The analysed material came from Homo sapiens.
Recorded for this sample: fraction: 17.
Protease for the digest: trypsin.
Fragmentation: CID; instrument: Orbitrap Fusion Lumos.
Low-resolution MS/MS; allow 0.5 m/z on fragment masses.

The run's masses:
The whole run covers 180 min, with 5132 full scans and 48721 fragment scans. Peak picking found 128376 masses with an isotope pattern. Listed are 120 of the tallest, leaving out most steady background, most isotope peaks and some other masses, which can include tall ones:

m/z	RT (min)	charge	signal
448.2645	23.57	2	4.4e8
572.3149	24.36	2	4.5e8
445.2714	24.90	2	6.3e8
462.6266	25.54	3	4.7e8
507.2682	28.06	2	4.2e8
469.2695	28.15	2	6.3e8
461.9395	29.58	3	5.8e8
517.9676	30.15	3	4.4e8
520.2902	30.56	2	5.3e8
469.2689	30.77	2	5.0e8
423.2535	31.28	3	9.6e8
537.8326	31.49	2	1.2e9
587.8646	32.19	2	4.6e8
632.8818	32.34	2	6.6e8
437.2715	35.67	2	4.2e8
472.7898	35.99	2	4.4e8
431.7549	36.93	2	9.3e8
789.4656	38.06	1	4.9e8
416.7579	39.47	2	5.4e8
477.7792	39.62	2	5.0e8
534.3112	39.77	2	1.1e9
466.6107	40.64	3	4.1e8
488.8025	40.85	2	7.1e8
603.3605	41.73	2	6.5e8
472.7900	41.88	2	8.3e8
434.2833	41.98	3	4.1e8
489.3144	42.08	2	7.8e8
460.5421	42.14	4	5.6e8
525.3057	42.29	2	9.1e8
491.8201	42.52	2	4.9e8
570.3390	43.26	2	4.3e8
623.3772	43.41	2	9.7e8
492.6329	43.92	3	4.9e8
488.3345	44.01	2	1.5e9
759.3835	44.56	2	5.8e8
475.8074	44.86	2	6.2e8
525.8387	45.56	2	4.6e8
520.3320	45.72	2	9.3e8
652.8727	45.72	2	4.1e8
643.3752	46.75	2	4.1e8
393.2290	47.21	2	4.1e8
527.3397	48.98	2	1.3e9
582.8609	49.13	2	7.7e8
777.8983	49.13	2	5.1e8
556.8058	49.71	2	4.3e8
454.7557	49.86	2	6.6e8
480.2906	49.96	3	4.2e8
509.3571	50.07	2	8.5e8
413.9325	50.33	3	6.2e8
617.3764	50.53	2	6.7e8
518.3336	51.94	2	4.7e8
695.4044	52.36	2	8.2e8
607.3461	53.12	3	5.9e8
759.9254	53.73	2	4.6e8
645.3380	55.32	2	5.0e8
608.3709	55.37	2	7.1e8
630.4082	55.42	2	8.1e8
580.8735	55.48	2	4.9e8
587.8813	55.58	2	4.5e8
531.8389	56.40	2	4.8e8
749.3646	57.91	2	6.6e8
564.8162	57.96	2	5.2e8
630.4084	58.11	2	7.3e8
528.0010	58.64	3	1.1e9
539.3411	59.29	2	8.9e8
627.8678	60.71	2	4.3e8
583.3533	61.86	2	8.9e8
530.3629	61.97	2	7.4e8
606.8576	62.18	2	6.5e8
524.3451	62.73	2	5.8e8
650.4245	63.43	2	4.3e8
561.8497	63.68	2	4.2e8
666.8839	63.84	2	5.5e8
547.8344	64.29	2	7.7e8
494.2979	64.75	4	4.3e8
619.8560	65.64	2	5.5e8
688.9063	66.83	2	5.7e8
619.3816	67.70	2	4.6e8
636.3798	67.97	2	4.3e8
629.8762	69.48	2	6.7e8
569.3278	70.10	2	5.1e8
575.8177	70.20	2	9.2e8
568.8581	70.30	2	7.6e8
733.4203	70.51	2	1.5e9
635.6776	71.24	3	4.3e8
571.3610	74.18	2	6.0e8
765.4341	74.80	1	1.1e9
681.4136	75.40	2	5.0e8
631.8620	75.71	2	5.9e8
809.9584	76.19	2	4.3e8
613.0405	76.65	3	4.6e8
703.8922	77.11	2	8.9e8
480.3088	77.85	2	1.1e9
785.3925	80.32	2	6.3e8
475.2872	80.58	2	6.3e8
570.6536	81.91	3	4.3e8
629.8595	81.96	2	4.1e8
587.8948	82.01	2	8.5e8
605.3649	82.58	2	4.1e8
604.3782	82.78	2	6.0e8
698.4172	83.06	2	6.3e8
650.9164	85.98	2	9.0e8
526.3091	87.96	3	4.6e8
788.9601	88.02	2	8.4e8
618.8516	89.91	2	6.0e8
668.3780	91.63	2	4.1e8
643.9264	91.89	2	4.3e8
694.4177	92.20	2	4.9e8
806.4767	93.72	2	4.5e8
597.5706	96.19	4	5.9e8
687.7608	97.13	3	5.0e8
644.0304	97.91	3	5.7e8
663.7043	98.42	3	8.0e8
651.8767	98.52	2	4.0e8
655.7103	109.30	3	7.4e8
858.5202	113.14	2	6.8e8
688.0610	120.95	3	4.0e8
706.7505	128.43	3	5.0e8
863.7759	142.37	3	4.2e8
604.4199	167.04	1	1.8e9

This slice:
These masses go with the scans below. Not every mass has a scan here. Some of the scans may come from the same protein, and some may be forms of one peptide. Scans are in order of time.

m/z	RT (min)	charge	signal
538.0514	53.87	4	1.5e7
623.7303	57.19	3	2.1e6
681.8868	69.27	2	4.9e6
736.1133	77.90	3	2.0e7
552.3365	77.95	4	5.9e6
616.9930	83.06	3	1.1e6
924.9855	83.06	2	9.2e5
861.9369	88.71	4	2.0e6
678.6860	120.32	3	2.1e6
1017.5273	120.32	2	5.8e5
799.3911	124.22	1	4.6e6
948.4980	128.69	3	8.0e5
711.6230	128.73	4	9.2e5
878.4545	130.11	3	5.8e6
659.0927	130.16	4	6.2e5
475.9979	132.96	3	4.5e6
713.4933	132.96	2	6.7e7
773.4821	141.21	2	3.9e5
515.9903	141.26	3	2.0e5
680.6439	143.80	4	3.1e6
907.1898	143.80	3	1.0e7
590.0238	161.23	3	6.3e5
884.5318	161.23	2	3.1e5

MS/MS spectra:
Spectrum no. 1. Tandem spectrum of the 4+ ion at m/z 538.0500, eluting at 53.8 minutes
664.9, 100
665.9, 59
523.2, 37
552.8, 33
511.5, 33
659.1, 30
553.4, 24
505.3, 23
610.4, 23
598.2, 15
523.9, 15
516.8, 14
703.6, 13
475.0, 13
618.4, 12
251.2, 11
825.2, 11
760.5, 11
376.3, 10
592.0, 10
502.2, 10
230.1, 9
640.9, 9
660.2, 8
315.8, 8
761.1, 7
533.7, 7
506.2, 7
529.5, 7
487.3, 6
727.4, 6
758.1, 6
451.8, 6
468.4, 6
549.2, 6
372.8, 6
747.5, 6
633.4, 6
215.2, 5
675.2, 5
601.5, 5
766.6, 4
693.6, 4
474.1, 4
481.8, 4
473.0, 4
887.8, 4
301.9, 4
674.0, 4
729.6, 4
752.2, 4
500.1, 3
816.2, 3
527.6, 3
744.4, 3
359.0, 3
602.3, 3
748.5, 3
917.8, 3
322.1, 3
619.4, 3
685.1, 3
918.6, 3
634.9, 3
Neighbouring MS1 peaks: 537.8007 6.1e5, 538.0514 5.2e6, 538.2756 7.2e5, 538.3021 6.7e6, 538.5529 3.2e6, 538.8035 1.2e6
Fragment annotation: 376.3: y(1) +K[TMT6plex], 505.3: y(2) +E, 618.4: y(3) +I, 747.5: y(4) +E, 552.8: y(5)++ +K[TMT6plex], 610.4: y(6)++ +D, 703.6: y(7)++ +W, 760.5: y(8)++ +N, 825.2: y(9)++ +E, 251.2: b(2)++ +[TMT6plex]-RD, 315.8: b(3)++ +E, 744.4: b(4) +N, 523.2: b(6)++ +WD, 766.6: b(8)++ +K[TMT6plex]E, 511.5: b(8)+++, 592.0: b(10)+++ +IE, 729.6: y(4)-H2O, 727.4: b(4)-NH3, 506.2: y(2) iso1, 619.4: y(3) iso1, 748.5: y(4) iso1
Shortlist:
- [TMT6plex]-RDENWDK[TMT6plex]EIEK[TMT6plex] 99%
Protein: Synapse-associated protein 1 (SYAP1, Q96A49)

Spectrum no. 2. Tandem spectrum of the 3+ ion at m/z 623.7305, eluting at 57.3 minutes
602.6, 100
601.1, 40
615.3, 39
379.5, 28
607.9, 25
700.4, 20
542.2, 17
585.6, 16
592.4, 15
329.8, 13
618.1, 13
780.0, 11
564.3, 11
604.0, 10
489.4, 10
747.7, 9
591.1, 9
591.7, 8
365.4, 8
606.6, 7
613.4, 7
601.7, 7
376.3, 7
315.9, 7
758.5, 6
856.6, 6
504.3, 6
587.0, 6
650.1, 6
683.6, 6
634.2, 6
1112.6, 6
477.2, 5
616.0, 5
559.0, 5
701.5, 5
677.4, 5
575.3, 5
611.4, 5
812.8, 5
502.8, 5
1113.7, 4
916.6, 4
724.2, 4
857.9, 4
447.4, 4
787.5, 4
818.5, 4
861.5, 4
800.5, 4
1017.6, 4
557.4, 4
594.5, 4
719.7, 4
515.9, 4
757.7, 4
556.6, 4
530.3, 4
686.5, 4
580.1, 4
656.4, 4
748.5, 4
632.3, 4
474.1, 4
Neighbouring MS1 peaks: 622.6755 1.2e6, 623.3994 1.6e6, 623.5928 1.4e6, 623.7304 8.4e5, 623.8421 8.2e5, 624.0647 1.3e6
Fragment annotation: 376.3: y(1) +K[TMT6plex], 504.3: y(2) +Q, 700.4: y(4) +PV, 787.5: y(5) +S, 916.6: y(6) +E, 1112.6: y(8) +PV, 329.8: b(2)++ +[TMT6plex]-K[TMT6plex]A, 379.5: b(3)++ +V, 542.2: b(6)++ +PVE, 585.6: b(7)++ +S, 747.7: b(10)++ +PVQ, 618.1: prec-H2O+++, 701.5: y(4) iso1, 1113.7: y(8) iso1
Shortlist:
- [TMT6plex]-K[TMT6plex]AVPVESPVQK[TMT6plex] 99%
Protein: Adenosine 3'-phospho 5'-phosphosulfate transporter 1 (SLC35B2, Q8TB61)

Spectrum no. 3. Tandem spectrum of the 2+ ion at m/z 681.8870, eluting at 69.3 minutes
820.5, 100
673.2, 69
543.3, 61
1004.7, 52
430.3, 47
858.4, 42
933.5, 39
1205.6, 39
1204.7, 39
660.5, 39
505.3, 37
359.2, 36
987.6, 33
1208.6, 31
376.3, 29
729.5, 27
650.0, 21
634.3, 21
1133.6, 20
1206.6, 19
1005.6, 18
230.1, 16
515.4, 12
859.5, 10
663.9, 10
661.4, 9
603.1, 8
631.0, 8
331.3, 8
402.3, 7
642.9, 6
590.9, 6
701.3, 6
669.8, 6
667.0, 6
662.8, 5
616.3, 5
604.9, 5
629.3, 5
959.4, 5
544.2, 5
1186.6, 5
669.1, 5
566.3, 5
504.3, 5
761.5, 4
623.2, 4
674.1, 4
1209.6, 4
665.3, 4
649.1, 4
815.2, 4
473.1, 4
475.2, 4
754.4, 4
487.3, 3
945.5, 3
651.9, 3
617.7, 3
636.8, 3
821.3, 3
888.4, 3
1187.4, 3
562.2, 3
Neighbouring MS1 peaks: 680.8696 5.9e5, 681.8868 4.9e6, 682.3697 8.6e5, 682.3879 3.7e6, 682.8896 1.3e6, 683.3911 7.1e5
Fragment annotation: 376.3: y(1) +K[TMT6plex], 505.3: y(2) +E, 634.3: y(3) +E, 820.5: y(4) +W, 933.5: y(5) +I, 1004.7: y(6) +A, 359.2: b(1) +[TMT6plex]-E, 430.3: b(2) +A, 543.3: b(3) +I, 729.5: b(4) +W, 858.4: b(5) +E, 987.6: b(6) +E, 487.3: y(2)-H2O, 616.3: y(3)-H2O, 331.3: a(1), 402.3: a(2), 515.4: a(3), 673.2: prec-H2O++, 544.2: b(3) iso1, 859.5: b(5) iso1, 1005.6: y(6) iso1
Shortlist:
- [TMT6plex]-EAIWEEK[TMT6plex] 99%
Protein: Adenylyltransferase and sulfurtransferase MOCS3 (MOCS3, O95396)

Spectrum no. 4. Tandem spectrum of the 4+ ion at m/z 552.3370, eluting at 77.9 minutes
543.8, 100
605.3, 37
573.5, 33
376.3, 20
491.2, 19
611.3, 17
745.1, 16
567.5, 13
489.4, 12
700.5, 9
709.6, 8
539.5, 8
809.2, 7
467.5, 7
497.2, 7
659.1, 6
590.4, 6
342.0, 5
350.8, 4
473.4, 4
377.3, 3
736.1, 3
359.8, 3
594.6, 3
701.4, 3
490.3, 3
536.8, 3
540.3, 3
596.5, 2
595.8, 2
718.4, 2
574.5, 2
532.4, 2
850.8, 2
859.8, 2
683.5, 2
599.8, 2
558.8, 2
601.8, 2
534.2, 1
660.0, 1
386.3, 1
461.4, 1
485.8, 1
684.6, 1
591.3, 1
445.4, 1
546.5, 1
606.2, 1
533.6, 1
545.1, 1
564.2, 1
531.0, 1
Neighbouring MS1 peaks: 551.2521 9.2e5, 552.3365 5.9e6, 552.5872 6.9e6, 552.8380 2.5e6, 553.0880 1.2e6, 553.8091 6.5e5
Fragment annotation: 376.3: y(1) +K[TMT6plex], 489.4: y(2) +I, 590.4: y(3) +T, 718.4: y(4) +Q, 359.8: y(4)++, 594.6: b(7)++, 659.1: b(8)++ +E, 709.6: b(9)++ +T, 809.2: b(11)++ +AQ, 700.5: b(2) or y(4)-H2O, 745.1: b(10)++ or y(12)-H2O++, 377.3: y(1) iso1, 490.3: y(2) iso1, 591.3: y(3) iso1
Shortlist:
- [TMT6plex]-K[TMT6plex]ITESVAETAQTIK[TMT6plex] 99%
Protein: Synapse-associated protein 1 (SYAP1, Q96A49)

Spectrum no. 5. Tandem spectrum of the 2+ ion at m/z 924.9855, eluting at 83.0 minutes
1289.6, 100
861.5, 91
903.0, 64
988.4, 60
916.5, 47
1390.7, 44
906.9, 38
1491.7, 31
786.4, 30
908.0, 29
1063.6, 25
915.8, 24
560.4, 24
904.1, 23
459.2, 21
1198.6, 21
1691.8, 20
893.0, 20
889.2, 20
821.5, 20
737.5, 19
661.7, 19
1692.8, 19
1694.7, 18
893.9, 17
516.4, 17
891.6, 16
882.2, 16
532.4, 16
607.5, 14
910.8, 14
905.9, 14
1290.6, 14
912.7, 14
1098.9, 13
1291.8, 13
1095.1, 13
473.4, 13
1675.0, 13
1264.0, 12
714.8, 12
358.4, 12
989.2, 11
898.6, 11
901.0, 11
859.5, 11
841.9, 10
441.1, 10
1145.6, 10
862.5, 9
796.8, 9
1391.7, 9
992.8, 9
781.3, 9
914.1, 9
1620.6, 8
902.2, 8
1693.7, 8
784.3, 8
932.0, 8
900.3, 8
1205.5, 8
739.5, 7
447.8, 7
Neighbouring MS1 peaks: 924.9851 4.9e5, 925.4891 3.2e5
Fragment annotation: 861.5: y(7), 1063.6: y(9) +SD, 1289.6: y(11) +PE, 1390.7: y(12) +T, 1491.7: y(13) +T, 459.2: b(2) +[TMT6plex]-QT, 560.4: b(3) +T, 786.4: b(5) +PE, 988.4: b(7) +SD, 1675.0: b(13), 532.4: a(3) or y(9)++, 915.8: prec-H2O++, 862.5: y(7) iso1, 989.2: b(7) iso1, 1290.6: y(11) iso1, 1391.7: y(12) iso1
Shortlist:
- [TMT6plex]-QTTPESDFNLQALR 99%
Protein: HAUS augmin-like complex subunit 6 (HAUS6, Q7Z4H7)

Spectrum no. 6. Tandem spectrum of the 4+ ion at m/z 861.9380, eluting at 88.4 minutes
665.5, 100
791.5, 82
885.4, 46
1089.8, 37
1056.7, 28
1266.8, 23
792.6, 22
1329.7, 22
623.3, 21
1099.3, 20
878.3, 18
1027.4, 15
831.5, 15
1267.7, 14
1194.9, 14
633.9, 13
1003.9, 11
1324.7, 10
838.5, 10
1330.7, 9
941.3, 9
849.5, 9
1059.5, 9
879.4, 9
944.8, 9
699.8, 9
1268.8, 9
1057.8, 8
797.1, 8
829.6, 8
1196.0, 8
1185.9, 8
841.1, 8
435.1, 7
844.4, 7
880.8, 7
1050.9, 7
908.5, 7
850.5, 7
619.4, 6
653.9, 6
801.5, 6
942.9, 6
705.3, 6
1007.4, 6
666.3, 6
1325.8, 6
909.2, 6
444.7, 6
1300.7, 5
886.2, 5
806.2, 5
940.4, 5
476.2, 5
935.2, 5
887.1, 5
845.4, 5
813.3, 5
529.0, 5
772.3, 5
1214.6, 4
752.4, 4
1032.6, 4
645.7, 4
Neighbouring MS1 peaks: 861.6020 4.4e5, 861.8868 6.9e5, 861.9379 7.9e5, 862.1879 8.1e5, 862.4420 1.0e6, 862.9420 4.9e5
Fragment annotation: 435.1: y(3) +EMR, 878.3: y(7), 1329.7: y(11), 665.5: y(11)++, 752.4: y(13)++ +SS, 908.5: y(16)++ +PSQ, 1089.8: y(20)++, 1194.9: y(22)++ +PI, 623.3: b(5), 791.5: b(7) +PA, 1056.7: b(10) +PPA, 1266.8: b(12) +PI, 1214.6: y(10)-H2O, 792.6: b(7) iso1, 879.4: y(7) iso1, 1057.8: b(10) iso1, 1267.7: b(12) iso1, 1330.7: y(11) iso1
Shortlist:
- [TMT6plex]-AGPPAPAPPAPIPPPAPSQSSPPEQPQSMEMR selected as M+1 90%
Protein: RelA-associated inhibitor (PPP1R13L, Q8WUF5)

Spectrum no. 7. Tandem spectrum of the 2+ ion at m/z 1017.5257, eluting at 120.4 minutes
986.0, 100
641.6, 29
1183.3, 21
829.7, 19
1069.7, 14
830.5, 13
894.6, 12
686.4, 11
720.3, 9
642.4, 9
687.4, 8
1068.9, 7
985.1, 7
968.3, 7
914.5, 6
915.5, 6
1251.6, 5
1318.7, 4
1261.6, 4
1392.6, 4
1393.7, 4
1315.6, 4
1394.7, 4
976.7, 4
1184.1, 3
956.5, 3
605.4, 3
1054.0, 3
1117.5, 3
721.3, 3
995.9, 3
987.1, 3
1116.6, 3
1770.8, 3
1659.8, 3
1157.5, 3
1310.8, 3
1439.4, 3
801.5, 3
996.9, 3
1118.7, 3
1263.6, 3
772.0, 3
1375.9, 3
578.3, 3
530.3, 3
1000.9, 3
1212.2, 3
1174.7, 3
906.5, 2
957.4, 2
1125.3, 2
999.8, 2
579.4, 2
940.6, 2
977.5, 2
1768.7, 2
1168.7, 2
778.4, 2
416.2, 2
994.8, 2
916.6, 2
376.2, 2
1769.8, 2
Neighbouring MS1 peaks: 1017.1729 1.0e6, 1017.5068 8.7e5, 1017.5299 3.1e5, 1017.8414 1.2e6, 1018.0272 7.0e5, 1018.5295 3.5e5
Fragment annotation: 376.2: y(1) +K[TMT6plex], 578.3: y(3) +AM, 778.4: y(5) +SL, 906.5: y(6) +Q, 772.0: y(11)++, 605.4: b(3) +[TMT6plex]-DFL, 720.3: b(4) +D, 1315.6: a(9), 721.3: b(4) iso1
Shortlist:
- [TMT6plex]-DFLDM[Oxidation]NFQSLAMK[TMT6plex] 90%
Protein: RelA-associated inhibitor (PPP1R13L, Q8WUF5)

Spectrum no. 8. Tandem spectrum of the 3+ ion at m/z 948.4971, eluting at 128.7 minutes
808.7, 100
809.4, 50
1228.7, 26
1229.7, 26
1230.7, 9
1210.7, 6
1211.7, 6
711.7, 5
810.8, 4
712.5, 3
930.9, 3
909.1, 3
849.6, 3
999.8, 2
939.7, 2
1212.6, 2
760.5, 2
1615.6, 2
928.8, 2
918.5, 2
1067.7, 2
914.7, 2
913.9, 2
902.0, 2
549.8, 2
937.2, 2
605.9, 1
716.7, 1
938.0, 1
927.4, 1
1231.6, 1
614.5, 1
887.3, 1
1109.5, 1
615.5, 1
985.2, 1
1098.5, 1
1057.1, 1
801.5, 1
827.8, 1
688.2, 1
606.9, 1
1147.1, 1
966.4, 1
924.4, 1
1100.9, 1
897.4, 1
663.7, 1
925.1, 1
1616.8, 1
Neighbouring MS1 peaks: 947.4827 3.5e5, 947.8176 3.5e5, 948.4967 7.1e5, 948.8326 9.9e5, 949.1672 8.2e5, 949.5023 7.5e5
Fragment annotation: 808.7: y(16)++, 1228.7: b(9), 809.4: b(13)++
Shortlist:
- [TMT6plex]-SLEEILNSIPPPPPPAM[Oxidation]TNEAGAPR 90%
Protein: Isoform 2 of Structural maintenance of chromosomes protein 4 (SMC4, Q9NTJ3-2) (or a close relative)

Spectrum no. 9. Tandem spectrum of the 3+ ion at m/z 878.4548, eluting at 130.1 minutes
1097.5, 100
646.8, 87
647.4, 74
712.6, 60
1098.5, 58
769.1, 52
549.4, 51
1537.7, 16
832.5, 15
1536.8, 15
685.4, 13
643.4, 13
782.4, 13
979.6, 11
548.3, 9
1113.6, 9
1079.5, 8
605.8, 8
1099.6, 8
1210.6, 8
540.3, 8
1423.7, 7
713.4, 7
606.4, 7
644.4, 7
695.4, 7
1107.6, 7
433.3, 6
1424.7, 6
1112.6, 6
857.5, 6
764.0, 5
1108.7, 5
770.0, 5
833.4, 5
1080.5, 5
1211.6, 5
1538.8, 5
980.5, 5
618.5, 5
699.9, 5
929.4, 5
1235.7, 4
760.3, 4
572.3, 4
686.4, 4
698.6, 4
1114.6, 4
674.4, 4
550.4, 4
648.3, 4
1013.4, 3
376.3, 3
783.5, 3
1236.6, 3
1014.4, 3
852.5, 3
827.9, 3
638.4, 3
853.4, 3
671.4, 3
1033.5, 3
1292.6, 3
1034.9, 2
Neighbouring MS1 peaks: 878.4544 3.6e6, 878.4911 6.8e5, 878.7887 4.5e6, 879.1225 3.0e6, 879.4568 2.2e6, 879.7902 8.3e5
Fragment annotation: 376.3: y(1) +K[TMT6plex], 433.3: y(2) +G, 548.3: y(3) +D, 695.4: y(4) +F, 782.4: y(5) +S, 929.4: y(6) +M[Oxidation], 1097.5: y(8) +PA, 549.4: y(8)++, 1210.6: y(9) +L, 605.8: y(9)++, 671.4: y(10)++ +M, 699.9: y(11)++ +G, 764.0: y(12)++ +Q, 827.9: y(13)++ +Q, 572.3: b(3) +[TMT6plex]-ENV, 685.4: b(4) +I, 832.5: b(5) +F, 979.6: b(6) +F, 1107.6: b(7) +Q, 1235.7: b(8) +Q, 1292.6: b(9) +G, 646.8: b(9)++, 1423.7: b(10) +M, 712.6: b(10)++, 1536.8: b(11) +L, 769.1: b(11)++, 1079.5: y(8)-H2O, 686.4: b(4) iso1, 783.5: y(5) iso1, 833.4: b(5) iso1, 980.5: b(6) iso1, 1098.5: y(8) iso1, 1108.7: b(7) iso1, 1211.6: y(9) iso1, 1236.6: b(8) iso1, 1424.7: b(10) iso1, 1537.7: b(11) iso1
Shortlist:
- [TMT6plex]-ENVIFFQQGMLPAM[Oxidation]SFDGK[TMT6plex] 99%
Protein: UDP-N-acetylhexosamine pyrophosphorylase (UAP1, Q16222)

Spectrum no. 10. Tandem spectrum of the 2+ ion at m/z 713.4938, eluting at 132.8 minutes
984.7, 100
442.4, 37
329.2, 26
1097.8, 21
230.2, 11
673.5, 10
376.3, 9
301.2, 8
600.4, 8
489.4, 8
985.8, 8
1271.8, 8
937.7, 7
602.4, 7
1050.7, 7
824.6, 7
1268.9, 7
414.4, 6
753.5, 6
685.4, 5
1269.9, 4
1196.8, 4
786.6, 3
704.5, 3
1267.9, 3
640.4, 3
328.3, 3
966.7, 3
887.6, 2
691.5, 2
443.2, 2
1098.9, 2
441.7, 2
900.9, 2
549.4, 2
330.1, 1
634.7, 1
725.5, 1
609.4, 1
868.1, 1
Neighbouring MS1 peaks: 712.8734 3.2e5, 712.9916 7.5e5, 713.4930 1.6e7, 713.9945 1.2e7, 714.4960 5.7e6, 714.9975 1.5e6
Fragment annotation: 376.3: y(1) +K[TMT6plex], 489.4: y(2) +L, 602.4: y(3) +L, 673.5: y(4) +A, 786.6: y(5) +L, 887.6: y(6) +T, 984.7: y(7) +P, 1097.8: y(8) +I, 329.2: b(1) +[TMT6plex]-V, 442.4: b(2) +I, 640.4: b(4) +PT, 753.5: b(5) +L, 824.6: b(6) +A, 937.7: b(7) +L, 1050.7: b(8) +L, 966.7: y(7)-H2O, 301.2: a(1), 414.4: a(2), 704.5: prec-H2O++, 443.2: b(2) iso1, 985.8: y(7) iso1, 1098.9: y(8) iso1
Shortlist:
- [TMT6plex]-VIPTLALLK[TMT6plex] 99%
Protein: Thioredoxin domain-containing protein 9 (TXNDC9, O14530)

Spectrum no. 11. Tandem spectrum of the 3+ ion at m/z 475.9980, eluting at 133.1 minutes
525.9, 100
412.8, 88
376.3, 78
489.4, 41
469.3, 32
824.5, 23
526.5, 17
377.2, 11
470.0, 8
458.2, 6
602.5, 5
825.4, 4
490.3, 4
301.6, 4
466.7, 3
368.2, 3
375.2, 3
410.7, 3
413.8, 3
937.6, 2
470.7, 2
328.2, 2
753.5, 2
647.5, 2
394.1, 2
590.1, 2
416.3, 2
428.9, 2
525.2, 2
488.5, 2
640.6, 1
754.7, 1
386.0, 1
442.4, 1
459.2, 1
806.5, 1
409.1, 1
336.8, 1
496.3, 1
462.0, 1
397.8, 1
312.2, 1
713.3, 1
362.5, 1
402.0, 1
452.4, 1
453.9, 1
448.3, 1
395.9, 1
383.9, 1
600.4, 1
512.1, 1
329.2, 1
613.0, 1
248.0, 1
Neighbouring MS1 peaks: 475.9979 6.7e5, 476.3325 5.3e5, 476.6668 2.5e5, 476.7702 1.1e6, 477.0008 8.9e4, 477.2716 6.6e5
The same neutral mass as scan 10, in a different charge state and at about the same time. Recurring here: that scan's b(6), b(7), y(1), y(2) and y(3).
Fragment annotation: 376.3: y(1) +K[TMT6plex], 489.4: y(2) +L, 602.5: y(3) +L, 824.5: b(6), 412.8: b(6)++, 937.6: b(7) +L, 469.3: b(7)++, 525.9: b(8)++ +L, 368.2: b(5)-H2O++, 490.3: y(2) iso1, 825.4: b(6) iso1
Shortlist:
- [TMT6plex]-VIPTLALLK[TMT6plex] 99%
Protein: Thioredoxin domain-containing protein 9 (TXNDC9, O14530)

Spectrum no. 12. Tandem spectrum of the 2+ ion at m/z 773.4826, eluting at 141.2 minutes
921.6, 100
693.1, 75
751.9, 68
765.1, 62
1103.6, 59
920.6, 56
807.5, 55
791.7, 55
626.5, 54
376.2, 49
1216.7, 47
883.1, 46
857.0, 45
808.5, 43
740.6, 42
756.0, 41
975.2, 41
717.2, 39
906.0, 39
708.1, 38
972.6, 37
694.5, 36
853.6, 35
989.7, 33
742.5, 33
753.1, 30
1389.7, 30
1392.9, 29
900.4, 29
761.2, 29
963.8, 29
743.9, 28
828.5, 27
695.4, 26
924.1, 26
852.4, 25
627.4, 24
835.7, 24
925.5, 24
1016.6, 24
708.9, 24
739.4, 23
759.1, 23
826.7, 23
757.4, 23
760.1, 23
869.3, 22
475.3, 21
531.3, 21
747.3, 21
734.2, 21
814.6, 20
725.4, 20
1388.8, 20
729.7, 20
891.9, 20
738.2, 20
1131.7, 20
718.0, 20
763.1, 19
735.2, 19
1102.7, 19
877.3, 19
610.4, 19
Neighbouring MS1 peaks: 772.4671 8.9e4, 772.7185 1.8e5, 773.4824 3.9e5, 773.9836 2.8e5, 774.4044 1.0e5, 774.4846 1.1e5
Fragment annotation: 626.5: y(5), 739.4: y(6) +L, 1102.7: y(9) +SYL, 531.3: b(3) +[TMT6plex]-TLS, 694.5: b(4) +Y, 807.5: b(5) +L, 920.6: b(6) +L, 835.7: y(7)-NH3, 627.4: y(5) iso1
Shortlist:
- [TMT6plex]-TLSYLLPLLQR 90%
Protein: Probable ATP-dependent RNA helicase DDX28 (DDX28, Q9NUL7)

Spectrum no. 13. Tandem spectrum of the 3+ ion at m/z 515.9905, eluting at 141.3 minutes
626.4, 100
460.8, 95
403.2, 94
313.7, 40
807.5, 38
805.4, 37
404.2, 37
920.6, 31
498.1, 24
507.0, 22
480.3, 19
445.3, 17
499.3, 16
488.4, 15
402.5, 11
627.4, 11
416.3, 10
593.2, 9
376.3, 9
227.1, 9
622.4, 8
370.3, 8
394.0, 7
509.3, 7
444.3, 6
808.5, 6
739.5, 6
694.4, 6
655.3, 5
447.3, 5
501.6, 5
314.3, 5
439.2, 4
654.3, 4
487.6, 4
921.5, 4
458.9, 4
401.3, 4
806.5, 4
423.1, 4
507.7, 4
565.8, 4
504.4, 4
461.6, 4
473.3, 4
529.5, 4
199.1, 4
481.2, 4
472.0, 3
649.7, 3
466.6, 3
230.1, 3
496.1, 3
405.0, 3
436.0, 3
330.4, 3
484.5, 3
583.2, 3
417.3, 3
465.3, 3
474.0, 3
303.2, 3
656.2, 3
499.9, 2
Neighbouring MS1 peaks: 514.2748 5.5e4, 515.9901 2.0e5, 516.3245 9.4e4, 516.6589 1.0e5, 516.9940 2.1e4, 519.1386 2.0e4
The same neutral mass as scan 12, at another charge and at about the same time. Shared peaks include that scan's b(4), b(5), b(6), y(5) and y(6).
Fragment annotation: 416.3: y(3) +LQR, 626.4: y(5) +PL, 313.7: y(5)++, 739.5: y(6) +L, 370.3: y(6)++, 444.3: b(2) +[TMT6plex]-TL, 694.4: b(4) +SY, 807.5: b(5) +L, 920.6: b(6) +L, 460.8: b(6)++, 565.8: b(8)++ +PL, 622.4: b(9)++ +L, 417.3: y(3) iso1, 627.4: y(5) iso1, 808.5: b(5) iso1, 921.5: b(6) iso1
Shortlist:
- [TMT6plex]-TLSYLLPLLQR 99%
Protein: Probable ATP-dependent RNA helicase DDX28 (DDX28, Q9NUL7)

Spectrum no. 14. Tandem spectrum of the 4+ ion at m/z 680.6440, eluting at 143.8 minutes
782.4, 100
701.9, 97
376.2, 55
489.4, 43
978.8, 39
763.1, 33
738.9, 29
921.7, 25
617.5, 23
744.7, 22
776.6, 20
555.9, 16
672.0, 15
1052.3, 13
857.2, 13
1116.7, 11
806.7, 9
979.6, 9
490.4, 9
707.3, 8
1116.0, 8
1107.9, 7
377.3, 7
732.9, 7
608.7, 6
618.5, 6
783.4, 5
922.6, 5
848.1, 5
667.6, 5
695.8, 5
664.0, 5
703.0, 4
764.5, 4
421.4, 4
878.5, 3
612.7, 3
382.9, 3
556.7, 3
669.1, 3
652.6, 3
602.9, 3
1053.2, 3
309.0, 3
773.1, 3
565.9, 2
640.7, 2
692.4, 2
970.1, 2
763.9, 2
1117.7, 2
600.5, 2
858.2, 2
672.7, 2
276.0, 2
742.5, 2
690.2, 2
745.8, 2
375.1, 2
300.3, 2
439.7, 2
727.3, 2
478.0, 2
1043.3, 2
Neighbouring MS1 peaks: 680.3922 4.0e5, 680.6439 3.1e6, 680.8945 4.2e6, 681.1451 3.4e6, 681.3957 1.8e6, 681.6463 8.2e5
Fragment annotation: 376.2: y(1) +K[TMT6plex], 489.4: y(2) +I, 617.5: y(3) +Q, 764.5: y(4) +F, 878.5: y(5) +N, 742.5: b(5), 555.9: b(8)++ +VLR, 763.1: b(12)++, 806.7: b(13)++ +S, 857.2: b(14)++ +T, 921.7: b(15)++ +E, 978.8: b(16)++ +N, 1052.3: b(17)++ +F, 1116.0: b(18)++ +Q, 600.5: y(3)-NH3, 377.3: y(1) iso1, 490.4: y(2) iso1, 618.5: y(3) iso1
Shortlist:
- [TMT6plex]-DLGNLVLRPFGLSTENFQIK[TMT6plex] 99%
Protein: Tetratricopeptide repeat protein 1 (TTC1, Q99614)

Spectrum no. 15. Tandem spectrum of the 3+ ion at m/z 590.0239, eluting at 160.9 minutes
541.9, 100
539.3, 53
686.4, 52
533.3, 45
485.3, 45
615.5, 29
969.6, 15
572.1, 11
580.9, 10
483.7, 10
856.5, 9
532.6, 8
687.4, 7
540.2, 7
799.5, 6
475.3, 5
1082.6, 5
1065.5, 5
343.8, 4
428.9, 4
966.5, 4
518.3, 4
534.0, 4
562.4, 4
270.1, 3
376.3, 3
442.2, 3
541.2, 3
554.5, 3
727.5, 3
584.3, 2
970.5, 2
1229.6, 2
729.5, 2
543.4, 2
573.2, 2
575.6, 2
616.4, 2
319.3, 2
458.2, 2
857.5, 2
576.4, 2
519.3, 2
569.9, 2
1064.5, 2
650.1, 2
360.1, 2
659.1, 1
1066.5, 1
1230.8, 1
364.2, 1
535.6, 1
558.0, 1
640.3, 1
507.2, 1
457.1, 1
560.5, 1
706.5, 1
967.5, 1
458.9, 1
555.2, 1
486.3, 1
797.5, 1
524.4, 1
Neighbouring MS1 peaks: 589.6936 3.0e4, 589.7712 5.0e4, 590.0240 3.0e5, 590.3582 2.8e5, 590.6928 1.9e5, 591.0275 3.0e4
Fragment annotation: 442.2: y(4), 539.3: y(5) +P, 270.1: y(5)++, 686.4: y(6) +F, 343.8: y(6)++, 799.5: y(7) +L, 727.5: b(5), 856.5: b(6) +E, 969.6: b(7) +L, 485.3: b(7)++, 1082.6: b(8) +L, 541.9: b(8)++, 1229.6: b(9) +F, 615.5: b(9)++, 532.6: b(8)-H2O++, 540.2: y(5) iso1, 687.4: y(6) iso1, 857.5: b(6) iso1, 970.5: b(7) iso1, 1230.8: b(9) iso1
Shortlist:
- [TMT6plex]-LGEVVELLFPPVAR 90%
Protein: Phosphatidate phosphatase LPIN3 (LPIN3, Q9BQK8)

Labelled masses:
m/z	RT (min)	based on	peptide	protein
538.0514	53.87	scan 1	[TMT6plex]-RDENWDK[TMT6plex]EIEK[TMT6plex]	SYAP1
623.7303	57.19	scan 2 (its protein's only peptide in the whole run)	[TMT6plex]-K[TMT6plex]AVPVESPVQK[TMT6plex]	SLC35B2 (rests on one peptide)
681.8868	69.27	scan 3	[TMT6plex]-EAIWEEK[TMT6plex]	MOCS3
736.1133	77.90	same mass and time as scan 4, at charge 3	[TMT6plex]-K[TMT6plex]ITESVAETAQTIK[TMT6plex]	SYAP1
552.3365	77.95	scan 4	[TMT6plex]-K[TMT6plex]ITESVAETAQTIK[TMT6plex]	SYAP1
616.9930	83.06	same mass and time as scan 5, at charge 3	[TMT6plex]-QTTPESDFNLQALR	HAUS6
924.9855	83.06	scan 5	[TMT6plex]-QTTPESDFNLQALR	HAUS6
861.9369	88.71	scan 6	[TMT6plex]-AGPPAPAPPAPIPPPAPSQSSPPEQPQSMEMR selected as M+1	PPP1R13L
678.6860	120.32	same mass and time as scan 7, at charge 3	[TMT6plex]-DFLDM[Oxidation]NFQSLAMK[TMT6plex]	PPP1R13L
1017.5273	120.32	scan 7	[TMT6plex]-DFLDM[Oxidation]NFQSLAMK[TMT6plex]	PPP1R13L
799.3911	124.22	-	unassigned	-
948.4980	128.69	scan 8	[TMT6plex]-SLEEILNSIPPPPPPAM[Oxidation]TNEAGAPR	SMC4 (or a close relative)
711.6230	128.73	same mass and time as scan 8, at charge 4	[TMT6plex]-SLEEILNSIPPPPPPAM[Oxidation]TNEAGAPR	SMC4 (or a close relative)
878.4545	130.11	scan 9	[TMT6plex]-ENVIFFQQGMLPAM[Oxidation]SFDGK[TMT6plex]	UAP1
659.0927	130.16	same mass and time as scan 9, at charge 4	[TMT6plex]-ENVIFFQQGMLPAM[Oxidation]SFDGK[TMT6plex]	UAP1
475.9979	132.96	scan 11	[TMT6plex]-VIPTLALLK[TMT6plex]	TXNDC9
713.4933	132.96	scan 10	[TMT6plex]-VIPTLALLK[TMT6plex]	TXNDC9
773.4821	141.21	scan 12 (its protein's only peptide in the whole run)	[TMT6plex]-TLSYLLPLLQR	DDX28 (rests on one peptide)
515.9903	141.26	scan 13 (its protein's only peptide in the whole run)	[TMT6plex]-TLSYLLPLLQR	DDX28 (rests on one peptide)
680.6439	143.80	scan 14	[TMT6plex]-DLGNLVLRPFGLSTENFQIK[TMT6plex]	TTC1
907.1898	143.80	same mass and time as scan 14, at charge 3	[TMT6plex]-DLGNLVLRPFGLSTENFQIK[TMT6plex]	TTC1
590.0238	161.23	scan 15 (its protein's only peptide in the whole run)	[TMT6plex]-LGEVVELLFPPVAR	LPIN3 (rests on one peptide)
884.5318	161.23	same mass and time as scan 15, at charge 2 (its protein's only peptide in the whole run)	[TMT6plex]-LGEVVELLFPPVAR	LPIN3 (rests on one peptide)

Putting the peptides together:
- Scans 1 and 4: 2 peptides of Synapse-associated protein 1 (SYAP1, Q96A49). These scans cover residues 71-84 and 336-346 of its 352 residues.
- Scans 6 and 7: 2 peptides of RelA-associated inhibitor (PPP1R13L, Q8WUF5). These scans cover residues 11-23 and 577-608 of its 828 residues.